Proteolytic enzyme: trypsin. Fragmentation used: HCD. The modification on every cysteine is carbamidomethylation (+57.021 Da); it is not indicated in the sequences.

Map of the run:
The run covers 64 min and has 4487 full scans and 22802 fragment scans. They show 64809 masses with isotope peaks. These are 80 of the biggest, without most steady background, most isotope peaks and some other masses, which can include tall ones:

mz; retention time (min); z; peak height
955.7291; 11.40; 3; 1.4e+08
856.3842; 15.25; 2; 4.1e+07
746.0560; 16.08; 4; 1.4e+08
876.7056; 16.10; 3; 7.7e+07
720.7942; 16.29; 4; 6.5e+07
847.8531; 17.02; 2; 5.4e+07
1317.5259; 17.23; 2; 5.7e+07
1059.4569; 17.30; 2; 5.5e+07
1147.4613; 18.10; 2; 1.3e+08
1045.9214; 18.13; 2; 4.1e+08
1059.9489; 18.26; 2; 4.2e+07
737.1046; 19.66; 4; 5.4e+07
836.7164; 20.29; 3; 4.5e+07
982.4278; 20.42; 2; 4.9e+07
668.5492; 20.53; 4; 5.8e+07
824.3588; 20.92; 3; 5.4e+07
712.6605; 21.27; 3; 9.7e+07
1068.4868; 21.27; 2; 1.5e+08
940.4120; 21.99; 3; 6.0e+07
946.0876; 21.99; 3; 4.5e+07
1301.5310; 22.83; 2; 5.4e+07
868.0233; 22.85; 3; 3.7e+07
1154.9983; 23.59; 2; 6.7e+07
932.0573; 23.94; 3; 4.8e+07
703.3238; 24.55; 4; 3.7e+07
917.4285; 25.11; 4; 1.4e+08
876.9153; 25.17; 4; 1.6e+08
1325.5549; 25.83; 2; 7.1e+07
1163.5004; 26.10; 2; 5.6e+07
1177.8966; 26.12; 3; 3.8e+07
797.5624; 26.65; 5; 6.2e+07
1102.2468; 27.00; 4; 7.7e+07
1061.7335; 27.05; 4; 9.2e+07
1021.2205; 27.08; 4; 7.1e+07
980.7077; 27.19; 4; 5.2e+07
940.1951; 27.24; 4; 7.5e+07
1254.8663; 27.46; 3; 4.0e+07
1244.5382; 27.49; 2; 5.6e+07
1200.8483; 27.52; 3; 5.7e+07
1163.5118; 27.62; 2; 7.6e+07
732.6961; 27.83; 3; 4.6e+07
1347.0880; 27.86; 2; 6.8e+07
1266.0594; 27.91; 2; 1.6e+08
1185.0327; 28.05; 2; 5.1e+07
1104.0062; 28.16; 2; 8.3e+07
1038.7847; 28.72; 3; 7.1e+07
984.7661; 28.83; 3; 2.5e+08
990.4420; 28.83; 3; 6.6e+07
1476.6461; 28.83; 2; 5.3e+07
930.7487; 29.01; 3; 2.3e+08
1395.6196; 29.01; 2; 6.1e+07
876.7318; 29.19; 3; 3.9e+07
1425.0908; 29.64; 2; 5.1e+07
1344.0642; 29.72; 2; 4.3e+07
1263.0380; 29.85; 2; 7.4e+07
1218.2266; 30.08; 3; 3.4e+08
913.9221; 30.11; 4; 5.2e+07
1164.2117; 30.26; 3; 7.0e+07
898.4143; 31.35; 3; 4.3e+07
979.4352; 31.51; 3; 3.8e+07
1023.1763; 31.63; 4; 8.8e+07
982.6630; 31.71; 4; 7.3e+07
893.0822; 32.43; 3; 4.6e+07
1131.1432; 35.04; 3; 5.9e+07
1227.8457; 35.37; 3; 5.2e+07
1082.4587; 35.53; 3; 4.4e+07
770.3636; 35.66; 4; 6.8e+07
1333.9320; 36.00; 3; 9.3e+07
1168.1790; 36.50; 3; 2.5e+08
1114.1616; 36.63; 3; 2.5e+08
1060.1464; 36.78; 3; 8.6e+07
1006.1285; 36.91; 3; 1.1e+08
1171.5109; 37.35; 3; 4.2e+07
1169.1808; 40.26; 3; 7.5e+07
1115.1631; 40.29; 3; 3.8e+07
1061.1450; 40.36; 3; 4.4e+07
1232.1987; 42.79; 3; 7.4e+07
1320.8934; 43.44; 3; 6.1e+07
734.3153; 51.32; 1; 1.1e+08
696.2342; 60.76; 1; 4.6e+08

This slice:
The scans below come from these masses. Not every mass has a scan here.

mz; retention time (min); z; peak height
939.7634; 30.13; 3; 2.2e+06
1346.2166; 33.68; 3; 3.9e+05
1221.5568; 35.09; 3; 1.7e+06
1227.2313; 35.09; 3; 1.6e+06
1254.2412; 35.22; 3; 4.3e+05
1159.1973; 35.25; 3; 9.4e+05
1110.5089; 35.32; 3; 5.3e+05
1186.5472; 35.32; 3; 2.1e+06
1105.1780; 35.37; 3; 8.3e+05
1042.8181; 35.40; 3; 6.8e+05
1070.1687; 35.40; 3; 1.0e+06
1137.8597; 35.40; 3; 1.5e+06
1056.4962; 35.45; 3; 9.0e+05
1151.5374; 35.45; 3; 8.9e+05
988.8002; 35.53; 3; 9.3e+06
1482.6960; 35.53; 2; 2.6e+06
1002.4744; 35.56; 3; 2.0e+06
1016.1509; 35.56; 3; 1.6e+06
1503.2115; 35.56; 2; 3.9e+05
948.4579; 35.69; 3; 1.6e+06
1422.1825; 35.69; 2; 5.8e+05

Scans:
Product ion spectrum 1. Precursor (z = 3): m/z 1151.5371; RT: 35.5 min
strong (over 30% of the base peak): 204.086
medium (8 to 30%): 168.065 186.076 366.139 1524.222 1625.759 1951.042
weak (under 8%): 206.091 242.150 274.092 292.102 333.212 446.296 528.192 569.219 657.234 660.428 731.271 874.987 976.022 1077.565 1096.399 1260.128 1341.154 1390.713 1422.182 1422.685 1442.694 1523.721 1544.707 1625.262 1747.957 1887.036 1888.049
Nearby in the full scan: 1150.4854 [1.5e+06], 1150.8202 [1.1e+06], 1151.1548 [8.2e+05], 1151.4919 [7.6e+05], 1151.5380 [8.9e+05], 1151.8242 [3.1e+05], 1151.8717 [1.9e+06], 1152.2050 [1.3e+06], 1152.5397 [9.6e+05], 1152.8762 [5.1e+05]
Best match: LQLSNGNM(+15.99)TLTLLSVK carrying about 1705 Da of N-glycan of unsettled composition [good, 90%]
Fragment matches: HexNAc-2H2O oxonium (168.065), HexNAc-H2O oxonium (186.076), HexNAc oxonium (204.086), b2 (242.150), y3 (333.212), HexHexNAc oxonium (366.139), y4 (446.296), Hex2HexNAc oxonium (528.192), y6 (660.428), Y1 2+ (976.022), Y2 2+ (1077.565), Y0 (1747.957), Y1 (1951.042)

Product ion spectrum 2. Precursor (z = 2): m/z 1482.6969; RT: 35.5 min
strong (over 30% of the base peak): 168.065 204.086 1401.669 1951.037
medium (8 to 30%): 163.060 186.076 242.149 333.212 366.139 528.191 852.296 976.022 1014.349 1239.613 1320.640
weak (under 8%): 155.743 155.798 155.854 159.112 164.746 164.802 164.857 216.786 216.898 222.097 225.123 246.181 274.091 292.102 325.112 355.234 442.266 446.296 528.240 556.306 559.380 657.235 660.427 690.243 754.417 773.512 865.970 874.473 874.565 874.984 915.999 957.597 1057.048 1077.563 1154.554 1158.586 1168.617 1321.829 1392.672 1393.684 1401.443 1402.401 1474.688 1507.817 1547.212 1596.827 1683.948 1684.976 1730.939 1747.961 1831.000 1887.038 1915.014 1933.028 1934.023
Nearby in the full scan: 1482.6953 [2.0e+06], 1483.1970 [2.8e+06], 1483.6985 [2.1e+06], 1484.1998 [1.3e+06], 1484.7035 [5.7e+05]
Best match: LQLSNGNM(+15.99)TLTLLSVK carrying about 1216 Da of N-glycan of unsettled composition [good, 90%]
Fragment matches: HexNAc-2H2O oxonium (168.065), HexNAc-H2O oxonium (186.076), HexNAc oxonium (204.086), b2-NH3 (225.123), b2 (242.149), y2 (246.181), y3 (333.212), b3 (355.234), HexHexNAc oxonium (366.139), b4 (442.266), y4 (446.296), Hex2HexNAc oxonium (528.191), b5 (556.306), y5 (559.380), y6 (660.427), y7 (773.512), y8 (874.565), y9-CH4SO (957.597), Y1 2+ (976.022), Y2 2+ (1077.563), Y3 2+ (1158.586), Y4 2+ (1239.613), Y5 2+ (1320.640), Y0 (1747.961), Y1 (1951.037)

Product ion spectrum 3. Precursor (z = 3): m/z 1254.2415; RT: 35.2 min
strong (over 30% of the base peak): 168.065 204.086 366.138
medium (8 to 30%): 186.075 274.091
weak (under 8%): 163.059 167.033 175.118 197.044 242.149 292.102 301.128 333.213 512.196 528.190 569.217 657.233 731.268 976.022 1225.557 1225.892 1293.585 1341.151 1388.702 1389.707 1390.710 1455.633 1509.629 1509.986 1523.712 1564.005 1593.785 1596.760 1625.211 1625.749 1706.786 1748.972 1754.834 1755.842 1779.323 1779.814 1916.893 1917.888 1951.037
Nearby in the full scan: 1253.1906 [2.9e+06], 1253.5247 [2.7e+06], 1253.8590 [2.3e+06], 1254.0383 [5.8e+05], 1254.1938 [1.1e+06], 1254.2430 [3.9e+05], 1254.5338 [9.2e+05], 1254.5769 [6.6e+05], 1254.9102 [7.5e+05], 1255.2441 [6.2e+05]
Best match: no confident match

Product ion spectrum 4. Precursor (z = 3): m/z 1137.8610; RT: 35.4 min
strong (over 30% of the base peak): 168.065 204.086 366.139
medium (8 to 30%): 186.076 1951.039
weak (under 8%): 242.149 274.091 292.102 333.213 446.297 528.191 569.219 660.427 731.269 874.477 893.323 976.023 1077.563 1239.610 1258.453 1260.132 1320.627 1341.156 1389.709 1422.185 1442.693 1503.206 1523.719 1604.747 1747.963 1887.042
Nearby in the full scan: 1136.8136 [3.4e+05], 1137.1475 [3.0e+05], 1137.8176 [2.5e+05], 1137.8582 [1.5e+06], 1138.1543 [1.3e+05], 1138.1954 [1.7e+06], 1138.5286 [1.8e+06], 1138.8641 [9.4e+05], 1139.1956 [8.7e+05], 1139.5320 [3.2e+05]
Best match: LQLSNGNM(+15.99)TLTLLSVK carrying about 1664 Da of N-glycan of unsettled composition [good, 90%]
Fragment matches: HexNAc-2H2O oxonium (168.065), HexNAc-H2O oxonium (186.076), HexNAc oxonium (204.086), b2 (242.149), y3 (333.213), HexHexNAc oxonium (366.139), y4 (446.297), Hex2HexNAc oxonium (528.191), y6 (660.427), Y0 2+ (874.477), Y1 2+ (976.023), Y2 2+ (1077.563), Y4 2+ (1239.610), Y5 2+ (1320.627), Y0 (1747.963), Y1 (1951.039)

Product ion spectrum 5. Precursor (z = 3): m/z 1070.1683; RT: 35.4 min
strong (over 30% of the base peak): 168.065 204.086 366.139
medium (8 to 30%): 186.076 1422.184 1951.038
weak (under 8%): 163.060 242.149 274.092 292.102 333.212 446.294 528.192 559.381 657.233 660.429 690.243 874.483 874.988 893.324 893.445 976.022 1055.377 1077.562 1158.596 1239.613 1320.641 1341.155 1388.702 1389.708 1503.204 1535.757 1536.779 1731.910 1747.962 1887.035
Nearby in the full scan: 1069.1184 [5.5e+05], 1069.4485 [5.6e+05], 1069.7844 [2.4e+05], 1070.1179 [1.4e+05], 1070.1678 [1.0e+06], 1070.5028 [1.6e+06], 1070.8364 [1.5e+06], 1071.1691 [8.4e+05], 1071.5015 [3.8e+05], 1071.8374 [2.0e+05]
Best match: LQLSNGNM(+15.99)TLTLLSVK with an N-glycan of about 1461 Da, composition not settled [good, 90%]
Fragment matches: HexNAc-2H2O oxonium (168.065), HexNAc-H2O oxonium (186.076), HexNAc oxonium (204.086), b2 (242.149), y3 (333.212), HexHexNAc oxonium (366.139), y4 (446.294), Hex2HexNAc oxonium (528.192), y5 (559.381), y6 (660.429), Y0 2+ (874.483), Y0 2+ M+1 (874.988), Y1 2+ (976.022), Y2 2+ (1077.562), Y3 2+ (1158.596), Y4 2+ (1239.613), Y5 2+ (1320.641), Y0 (1747.962), Y1 (1951.038)

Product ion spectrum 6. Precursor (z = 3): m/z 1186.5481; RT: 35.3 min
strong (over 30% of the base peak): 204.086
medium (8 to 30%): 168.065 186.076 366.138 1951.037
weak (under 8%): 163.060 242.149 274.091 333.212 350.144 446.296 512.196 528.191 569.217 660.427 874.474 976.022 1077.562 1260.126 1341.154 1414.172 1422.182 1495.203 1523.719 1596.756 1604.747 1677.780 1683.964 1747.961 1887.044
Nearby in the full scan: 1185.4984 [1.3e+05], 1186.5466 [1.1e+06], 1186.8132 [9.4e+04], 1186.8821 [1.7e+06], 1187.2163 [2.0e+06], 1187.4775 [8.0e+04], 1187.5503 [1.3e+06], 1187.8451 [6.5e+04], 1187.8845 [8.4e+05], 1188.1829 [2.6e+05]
Best match: LQLSNGN(+1809.67)M(+15.99)TLTLLSVK [good, 90%]
Fragment matches: HexNAc-2H2O oxonium (168.065), HexNAc-H2O oxonium (186.076), HexNAc oxonium (204.086), b2 (242.149), y3 (333.212), HexHexNAc oxonium (366.138), y4 (446.296), HexHexNAcFuc oxonium (512.196), Hex2HexNAc oxonium (528.191), y6 (660.427), Y0 2+ (874.474), Y1 2+ (976.022), Y2 2+ (1077.562), Y0 (1747.961), Y1 (1951.037)

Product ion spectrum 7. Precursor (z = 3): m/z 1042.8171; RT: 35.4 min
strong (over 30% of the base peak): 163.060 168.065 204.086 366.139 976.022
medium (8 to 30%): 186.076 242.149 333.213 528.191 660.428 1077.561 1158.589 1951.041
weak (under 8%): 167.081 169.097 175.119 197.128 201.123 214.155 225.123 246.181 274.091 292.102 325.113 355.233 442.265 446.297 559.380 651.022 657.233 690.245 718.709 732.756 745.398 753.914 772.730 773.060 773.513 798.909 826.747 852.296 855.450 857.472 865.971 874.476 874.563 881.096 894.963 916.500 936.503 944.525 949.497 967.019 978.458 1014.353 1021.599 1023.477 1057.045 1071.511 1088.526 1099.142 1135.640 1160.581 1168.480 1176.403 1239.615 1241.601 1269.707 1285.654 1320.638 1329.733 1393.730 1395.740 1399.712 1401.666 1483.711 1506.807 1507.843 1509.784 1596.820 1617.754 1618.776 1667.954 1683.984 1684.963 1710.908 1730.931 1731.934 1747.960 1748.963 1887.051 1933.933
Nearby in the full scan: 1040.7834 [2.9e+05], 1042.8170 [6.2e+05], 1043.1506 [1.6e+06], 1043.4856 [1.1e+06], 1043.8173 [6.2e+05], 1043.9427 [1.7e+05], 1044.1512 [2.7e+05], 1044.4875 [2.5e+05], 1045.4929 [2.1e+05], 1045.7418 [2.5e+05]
Best match: LQLSNGNM(+15.99)TLTLLSVK carrying about 1378 Da of N-glycan of unsettled composition [good, 90%]
Fragment matches: HexNAc-2H2O oxonium (168.065), HexNAc-H2O oxonium (186.076), int LS (201.123), HexNAc oxonium (204.086), a2 (214.155), b2-NH3 (225.123), b2 (242.149), y2 (246.181), y3 (333.213), b3 (355.233), HexHexNAc oxonium (366.139), b4 (442.265), y4 (446.297), Hex2HexNAc oxonium (528.191), y5 (559.380), Y1 3+ (651.022), y6 (660.428), Y2 3+ (718.709), y14-NH3 2+ (745.398), y14 2+ (753.914), Y3 3+ (772.730), y7 (773.513), Y4 3+ (826.747), Y0 2+ (874.476), y8 (874.563), Y1 2+ (976.022), y9 (1021.599), b10-NH3 (1071.511), Y2 2+ (1077.561), b10 (1088.526), y10 (1135.640), Y3 2+ (1158.589), Y4 2+ (1239.615), b12-NH3 (1285.654), Y5 2+ (1320.638), y13-CH4SO (1329.733), y13 (1393.730), y14 (1506.807), Y0 (1747.960), Y0 M+1 (1748.963), Y1 (1951.041)

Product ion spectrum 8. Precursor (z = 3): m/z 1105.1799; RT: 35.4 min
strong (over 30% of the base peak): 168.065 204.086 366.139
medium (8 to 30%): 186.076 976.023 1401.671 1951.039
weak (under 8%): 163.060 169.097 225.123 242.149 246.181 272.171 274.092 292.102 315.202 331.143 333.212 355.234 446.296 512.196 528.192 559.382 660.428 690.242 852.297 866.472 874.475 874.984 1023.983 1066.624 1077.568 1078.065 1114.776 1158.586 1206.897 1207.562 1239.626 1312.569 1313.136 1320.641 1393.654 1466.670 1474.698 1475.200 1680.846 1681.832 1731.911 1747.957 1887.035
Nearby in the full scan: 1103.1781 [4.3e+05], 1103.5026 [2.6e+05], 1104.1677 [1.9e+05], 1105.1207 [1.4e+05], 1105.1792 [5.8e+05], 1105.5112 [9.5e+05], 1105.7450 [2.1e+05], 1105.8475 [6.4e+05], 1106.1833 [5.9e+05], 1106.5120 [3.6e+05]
Best match: LQLSNGNM(+15.99)TLTLLSVK with an N-glycan of about 1566 Da, composition not settled [good, 90%]
Fragment matches: HexNAc-2H2O oxonium (168.065), HexNAc-H2O oxonium (186.076), HexNAc oxonium (204.086), b2-NH3 (225.123), b2 (242.149), y2 (246.181), y3-H2O (315.202), y3 (333.212), b3 (355.234), HexHexNAc oxonium (366.139), y4 (446.296), HexHexNAcFuc oxonium (512.196), Hex2HexNAc oxonium (528.192), y5 (559.382), y6 (660.428), Y0 2+ (874.475), Y0 2+ M+1 (874.984), Y1 2+ (976.023), Y2 2+ (1077.568), Y2 2+ M+1 (1078.065), Y3 2+ (1158.586), Y4 2+ (1239.626), Y5 2+ (1320.641), Y0 (1747.957), Y1 (1951.039)

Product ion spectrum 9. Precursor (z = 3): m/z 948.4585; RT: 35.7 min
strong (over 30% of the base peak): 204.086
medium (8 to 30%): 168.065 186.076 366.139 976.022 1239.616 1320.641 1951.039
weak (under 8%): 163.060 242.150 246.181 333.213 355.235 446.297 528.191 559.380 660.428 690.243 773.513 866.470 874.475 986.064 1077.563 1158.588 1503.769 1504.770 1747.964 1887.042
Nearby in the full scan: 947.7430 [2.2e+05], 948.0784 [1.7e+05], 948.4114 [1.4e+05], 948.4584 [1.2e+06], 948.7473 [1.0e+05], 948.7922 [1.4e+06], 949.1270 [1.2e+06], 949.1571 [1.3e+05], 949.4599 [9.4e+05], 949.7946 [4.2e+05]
Best match: LQLSNGN(+1095.40)M(+15.99)TLTLLSVK [good, 90%]
Fragment matches: HexNAc-2H2O oxonium (168.065), HexNAc-H2O oxonium (186.076), HexNAc oxonium (204.086), b2 (242.150), y2 (246.181), y3 (333.213), b3 (355.235), HexHexNAc oxonium (366.139), y4 (446.297), Hex2HexNAc oxonium (528.191), y5 (559.380), y6 (660.428), y7 (773.513), Y0 2+ (874.475), Y1 2+ (976.022), Y2 2+ (1077.563), Y3 2+ (1158.588), Y4 2+ (1239.616), Y5 2+ (1320.641), Y0 (1747.964), Y1 (1951.039)

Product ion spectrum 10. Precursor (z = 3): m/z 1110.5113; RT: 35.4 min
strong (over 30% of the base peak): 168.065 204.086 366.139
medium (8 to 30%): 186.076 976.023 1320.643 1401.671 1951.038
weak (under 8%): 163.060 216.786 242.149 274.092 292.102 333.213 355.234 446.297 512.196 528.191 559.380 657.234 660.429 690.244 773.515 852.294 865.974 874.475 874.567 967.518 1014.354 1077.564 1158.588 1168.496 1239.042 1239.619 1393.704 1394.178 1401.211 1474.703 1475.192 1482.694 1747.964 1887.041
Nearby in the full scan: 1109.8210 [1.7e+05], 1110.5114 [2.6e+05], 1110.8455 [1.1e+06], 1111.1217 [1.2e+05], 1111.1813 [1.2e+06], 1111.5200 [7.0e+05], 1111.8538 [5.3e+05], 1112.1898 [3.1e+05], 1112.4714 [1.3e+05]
Best match: LQLSNGNM(+15.99)TLTLLSVK plus an N-glycan near 1582 Da; its composition is open [good, 90%]
Fragment matches: HexNAc-2H2O oxonium (168.065), HexNAc-H2O oxonium (186.076), HexNAc oxonium (204.086), b2 (242.149), y3 (333.213), b3 (355.234), HexHexNAc oxonium (366.139), y4 (446.297), Hex2HexNAc oxonium (528.191), y5 (559.380), y6 (660.429), y7 (773.515), Y0 2+ (874.475), y8 (874.567), Y1 2+ (976.023), Y2 2+ (1077.564), Y3 2+ (1158.588), Y4 2+ (1239.619), Y5 2+ (1320.643), Y0 (1747.964), Y1 (1951.038)

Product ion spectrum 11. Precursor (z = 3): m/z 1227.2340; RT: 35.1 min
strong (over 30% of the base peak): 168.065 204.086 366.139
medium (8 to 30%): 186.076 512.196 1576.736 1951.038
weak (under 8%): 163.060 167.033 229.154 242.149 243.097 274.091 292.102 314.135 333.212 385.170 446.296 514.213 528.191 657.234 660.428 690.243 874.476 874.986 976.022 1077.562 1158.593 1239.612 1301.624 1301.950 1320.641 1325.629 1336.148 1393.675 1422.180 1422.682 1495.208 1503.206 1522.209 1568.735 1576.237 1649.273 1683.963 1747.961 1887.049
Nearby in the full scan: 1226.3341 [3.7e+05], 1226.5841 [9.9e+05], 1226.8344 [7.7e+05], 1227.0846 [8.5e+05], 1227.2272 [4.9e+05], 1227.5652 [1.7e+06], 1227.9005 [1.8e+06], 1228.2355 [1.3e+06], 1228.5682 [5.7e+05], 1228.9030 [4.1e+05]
Best match: LQLSNGNM(+15.99)TLTLLSVK, glycosylated (about 1931 Da of glycan, composition uncertain), taking the precursor as the M+1 isotope peak [good, 90%]
Fragment matches: HexNAc-2H2O oxonium (168.065), HexNAc-H2O oxonium (186.076), HexNAc oxonium (204.086), y2-NH3 (229.154), b2 (242.149), y3 (333.212), HexHexNAc oxonium (366.139), y4 (446.296), HexHexNAcFuc oxonium (512.196), Hex2HexNAc oxonium (528.191), y6 (660.428), Y0 2+ (874.476), Y1 2+ (976.022), Y2 2+ (1077.562), Y3 2+ (1158.593), Y4 2+ (1239.612), Y5 2+ (1320.641), Y0 (1747.961), Y1 (1951.038)

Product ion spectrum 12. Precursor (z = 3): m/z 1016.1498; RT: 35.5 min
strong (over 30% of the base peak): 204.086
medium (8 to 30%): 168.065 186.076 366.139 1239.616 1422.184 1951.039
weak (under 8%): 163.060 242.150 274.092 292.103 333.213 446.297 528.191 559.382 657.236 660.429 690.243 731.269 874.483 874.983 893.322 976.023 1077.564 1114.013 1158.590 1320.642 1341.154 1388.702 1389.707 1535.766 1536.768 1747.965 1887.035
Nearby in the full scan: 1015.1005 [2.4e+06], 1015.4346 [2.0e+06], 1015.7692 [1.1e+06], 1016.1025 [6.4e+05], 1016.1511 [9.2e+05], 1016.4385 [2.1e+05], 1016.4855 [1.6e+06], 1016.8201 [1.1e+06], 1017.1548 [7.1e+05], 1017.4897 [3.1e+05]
Best match: LQLSNGNM(+15.99)TLTLLSVK plus an N-glycan near 1298 Da; its composition is open [good, 90%]
Fragment matches: HexNAc-2H2O oxonium (168.065), HexNAc-H2O oxonium (186.076), HexNAc oxonium (204.086), b2 (242.150), y3 (333.213), HexHexNAc oxonium (366.139), y4 (446.297), Hex2HexNAc oxonium (528.191), y5 (559.382), y6 (660.429), Y0 2+ (874.483), Y0 2+ M+1 (874.983), Y1 2+ (976.023), Y2 2+ (1077.564), Y3 2+ (1158.590), Y4 2+ (1239.616), Y5 2+ (1320.642), Y0 (1747.965), Y1 (1951.039)

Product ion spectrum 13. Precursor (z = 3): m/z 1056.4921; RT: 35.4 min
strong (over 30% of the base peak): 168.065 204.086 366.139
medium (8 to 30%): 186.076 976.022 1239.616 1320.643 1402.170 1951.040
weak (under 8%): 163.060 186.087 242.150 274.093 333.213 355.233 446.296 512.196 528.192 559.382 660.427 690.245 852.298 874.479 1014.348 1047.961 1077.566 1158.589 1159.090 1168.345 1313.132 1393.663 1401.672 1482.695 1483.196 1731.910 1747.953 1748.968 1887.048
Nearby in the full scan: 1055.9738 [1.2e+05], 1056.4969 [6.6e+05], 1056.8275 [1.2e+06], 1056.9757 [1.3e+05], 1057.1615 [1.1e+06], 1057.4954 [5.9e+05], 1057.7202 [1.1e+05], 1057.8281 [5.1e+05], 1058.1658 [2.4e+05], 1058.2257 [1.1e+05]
Best match: LQLSNGNM(+15.99)TLTLLSVK, glycosylated (about 1419 Da of glycan, composition uncertain) [good, 90%]
Fragment matches: HexNAc-2H2O oxonium (168.065), HexNAc-H2O oxonium (186.076), HexNAc oxonium (204.086), b2 (242.150), y3 (333.213), b3 (355.233), HexHexNAc oxonium (366.139), y4 (446.296), Hex2HexNAc oxonium (528.192), y5 (559.382), y6 (660.427), Y0 2+ (874.479), Y1 2+ (976.022), Y2 2+ (1077.566), Y3 2+ (1158.589), Y3 2+ M+1 (1159.090), Y4 2+ (1239.616), Y5 2+ (1320.643), Y0 (1747.953), Y0 M+1 (1748.968), Y1 (1951.040)

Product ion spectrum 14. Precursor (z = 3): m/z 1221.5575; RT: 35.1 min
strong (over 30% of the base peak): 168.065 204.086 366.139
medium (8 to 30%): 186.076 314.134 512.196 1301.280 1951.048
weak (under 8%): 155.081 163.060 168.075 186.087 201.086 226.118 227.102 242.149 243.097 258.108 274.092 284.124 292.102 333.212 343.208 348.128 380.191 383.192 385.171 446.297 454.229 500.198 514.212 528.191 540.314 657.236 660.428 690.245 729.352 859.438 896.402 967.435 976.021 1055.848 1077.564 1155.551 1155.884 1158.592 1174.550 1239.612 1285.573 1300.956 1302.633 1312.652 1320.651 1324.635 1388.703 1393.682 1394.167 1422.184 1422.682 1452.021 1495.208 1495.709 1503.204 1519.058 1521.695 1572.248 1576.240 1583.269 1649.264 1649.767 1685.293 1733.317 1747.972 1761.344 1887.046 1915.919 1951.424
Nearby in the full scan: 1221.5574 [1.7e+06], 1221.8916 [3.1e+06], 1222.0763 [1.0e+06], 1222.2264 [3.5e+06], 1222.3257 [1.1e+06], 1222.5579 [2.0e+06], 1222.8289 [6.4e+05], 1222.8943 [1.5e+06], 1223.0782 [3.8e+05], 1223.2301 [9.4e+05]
Best match: LQLSNGNM(+15.99)TLTLLSVK carrying about 1915 Da of N-glycan of unsettled composition [good, 90%]
Fragment matches: HexNAc-2H2O oxonium (168.065), HexNAc-H2O oxonium (186.076), HexNAc oxonium (204.086), b2 (242.149), y3 (333.212), HexHexNAc oxonium (366.139), y4 (446.297), HexHexNAcFuc oxonium (512.196), Hex2HexNAc oxonium (528.191), y6 (660.428), Y1 2+ (976.021), Y2 2+ (1077.564), Y3 2+ (1158.592), Y4 2+ (1239.612), Y5 2+ (1320.651), Y0 (1747.972), Y1 (1951.048)

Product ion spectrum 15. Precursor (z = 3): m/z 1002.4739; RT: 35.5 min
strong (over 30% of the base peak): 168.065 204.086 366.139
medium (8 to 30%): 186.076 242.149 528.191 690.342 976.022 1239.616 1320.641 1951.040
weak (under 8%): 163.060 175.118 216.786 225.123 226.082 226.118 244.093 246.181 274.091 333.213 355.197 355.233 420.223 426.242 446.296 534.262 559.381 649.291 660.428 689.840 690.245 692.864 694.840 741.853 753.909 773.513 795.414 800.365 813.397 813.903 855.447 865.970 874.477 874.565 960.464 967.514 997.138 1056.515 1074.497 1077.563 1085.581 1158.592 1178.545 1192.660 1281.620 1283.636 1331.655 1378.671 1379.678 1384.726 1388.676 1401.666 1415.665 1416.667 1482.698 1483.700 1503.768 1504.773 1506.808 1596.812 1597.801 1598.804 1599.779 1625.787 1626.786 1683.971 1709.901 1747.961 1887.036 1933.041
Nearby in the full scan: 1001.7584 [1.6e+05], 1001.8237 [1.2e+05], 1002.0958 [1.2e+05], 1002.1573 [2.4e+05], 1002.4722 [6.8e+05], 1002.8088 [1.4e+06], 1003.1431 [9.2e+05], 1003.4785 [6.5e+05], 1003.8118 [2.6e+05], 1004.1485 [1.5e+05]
Best match: LQLSNGN(+1257.45)M(+15.99)TLTLLSVK [good, 90%]
Fragment matches: HexNAc-2H2O oxonium (168.065), HexNAc-H2O oxonium (186.076), HexNAc oxonium (204.086), b2-NH3 (225.123), b2 (242.149), y2 (246.181), y3 (333.213), b3 (355.233), HexHexNAc oxonium (366.139), y4 (446.296), Hex2HexNAc oxonium (528.191), y5 (559.381), y6 (660.428), y14 2+ (753.909), y7 (773.513), Y0 2+ (874.477), y8 (874.565), Y1 2+ (976.022), Y2 2+ (1077.563), Y3 2+ (1158.592), y11 (1192.660), Y4 2+ (1239.616), Y5 2+ (1320.641), y14 (1506.808), Y0 (1747.961), Y1 (1951.040)

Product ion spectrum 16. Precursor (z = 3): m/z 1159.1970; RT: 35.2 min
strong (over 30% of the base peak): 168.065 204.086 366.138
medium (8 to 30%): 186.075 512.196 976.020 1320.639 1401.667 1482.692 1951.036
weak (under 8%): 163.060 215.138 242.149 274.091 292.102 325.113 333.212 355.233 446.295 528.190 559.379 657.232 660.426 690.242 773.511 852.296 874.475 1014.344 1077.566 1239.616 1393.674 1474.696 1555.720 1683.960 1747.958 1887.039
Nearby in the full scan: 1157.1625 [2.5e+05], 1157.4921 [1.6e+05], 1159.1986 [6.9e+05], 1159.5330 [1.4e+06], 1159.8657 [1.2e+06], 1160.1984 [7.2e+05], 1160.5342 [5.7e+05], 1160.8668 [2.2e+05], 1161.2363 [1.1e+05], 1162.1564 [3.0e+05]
Best match: LQLSNGNM(+15.99)TLTLLSVK carrying about 1728 Da of N-glycan of unsettled composition [good, 90%]
Fragment matches: HexNAc-2H2O oxonium (168.065), HexNAc-H2O oxonium (186.075), HexNAc oxonium (204.086), y4-NH3 2+ (215.138), b2 (242.149), y3 (333.212), b3 (355.233), HexHexNAc oxonium (366.138), y4 (446.295), HexHexNAcFuc oxonium (512.196), Hex2HexNAc oxonium (528.190), y5 (559.379), y6 (660.426), y7 (773.511), Y0 2+ (874.475), Y1 2+ (976.020), Y2 2+ (1077.566), Y4 2+ (1239.616), Y5 2+ (1320.639), Y0 (1747.958), Y1 (1951.036)

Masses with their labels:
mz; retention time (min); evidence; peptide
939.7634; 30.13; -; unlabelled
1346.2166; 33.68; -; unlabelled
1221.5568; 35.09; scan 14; LQLSNGNM(+15.99)TLTLLSVK carrying about 1915 Da of N-glycan of unsettled composition
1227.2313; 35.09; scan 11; LQLSNGNM(+15.99)TLTLLSVK carrying about 1931 Da of N-glycan of unsettled composition, taking the precursor as the M+1 isotope peak
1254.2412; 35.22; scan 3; unlabelled
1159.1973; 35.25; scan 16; LQLSNGNM(+15.99)TLTLLSVK plus an N-glycan near 1728 Da; its composition is open
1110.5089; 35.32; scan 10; LQLSNGNM(+15.99)TLTLLSVK, glycosylated (about 1582 Da of glycan, composition uncertain)
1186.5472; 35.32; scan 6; LQLSNGN(+1809.67)M(+15.99)TLTLLSVK
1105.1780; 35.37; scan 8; LQLSNGNM(+15.99)TLTLLSVK with an N-glycan of about 1566 Da, composition not settled
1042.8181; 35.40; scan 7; LQLSNGNM(+15.99)TLTLLSVK with an N-glycan of about 1378 Da, composition not settled
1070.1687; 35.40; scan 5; LQLSNGNM(+15.99)TLTLLSVK with an N-glycan of about 1461 Da, composition not settled
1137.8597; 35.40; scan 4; LQLSNGNM(+15.99)TLTLLSVK with an N-glycan of about 1664 Da, composition not settled
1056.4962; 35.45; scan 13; LQLSNGNM(+15.99)TLTLLSVK with an N-glycan of about 1419 Da, composition not settled
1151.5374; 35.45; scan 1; LQLSNGNM(+15.99)TLTLLSVK with an N-glycan of about 1705 Da, composition not settled
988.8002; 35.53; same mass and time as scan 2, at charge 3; LQLSNGNM(+15.99)TLTLLSVK carrying about 1216 Da of N-glycan of unsettled composition
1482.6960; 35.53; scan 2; LQLSNGNM(+15.99)TLTLLSVK, glycosylated (about 1216 Da of glycan, composition uncertain)
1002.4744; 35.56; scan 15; LQLSNGN(+1257.45)M(+15.99)TLTLLSVK
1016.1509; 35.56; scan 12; LQLSNGNM(+15.99)TLTLLSVK with an N-glycan of about 1298 Da, composition not settled
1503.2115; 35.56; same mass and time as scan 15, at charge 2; LQLSNGN(+1257.45)M(+15.99)TLTLLSVK
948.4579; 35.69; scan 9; LQLSNGN(+1095.40)M(+15.99)TLTLLSVK
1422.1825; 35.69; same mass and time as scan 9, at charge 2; LQLSNGN(+1095.40)M(+15.99)TLTLLSVK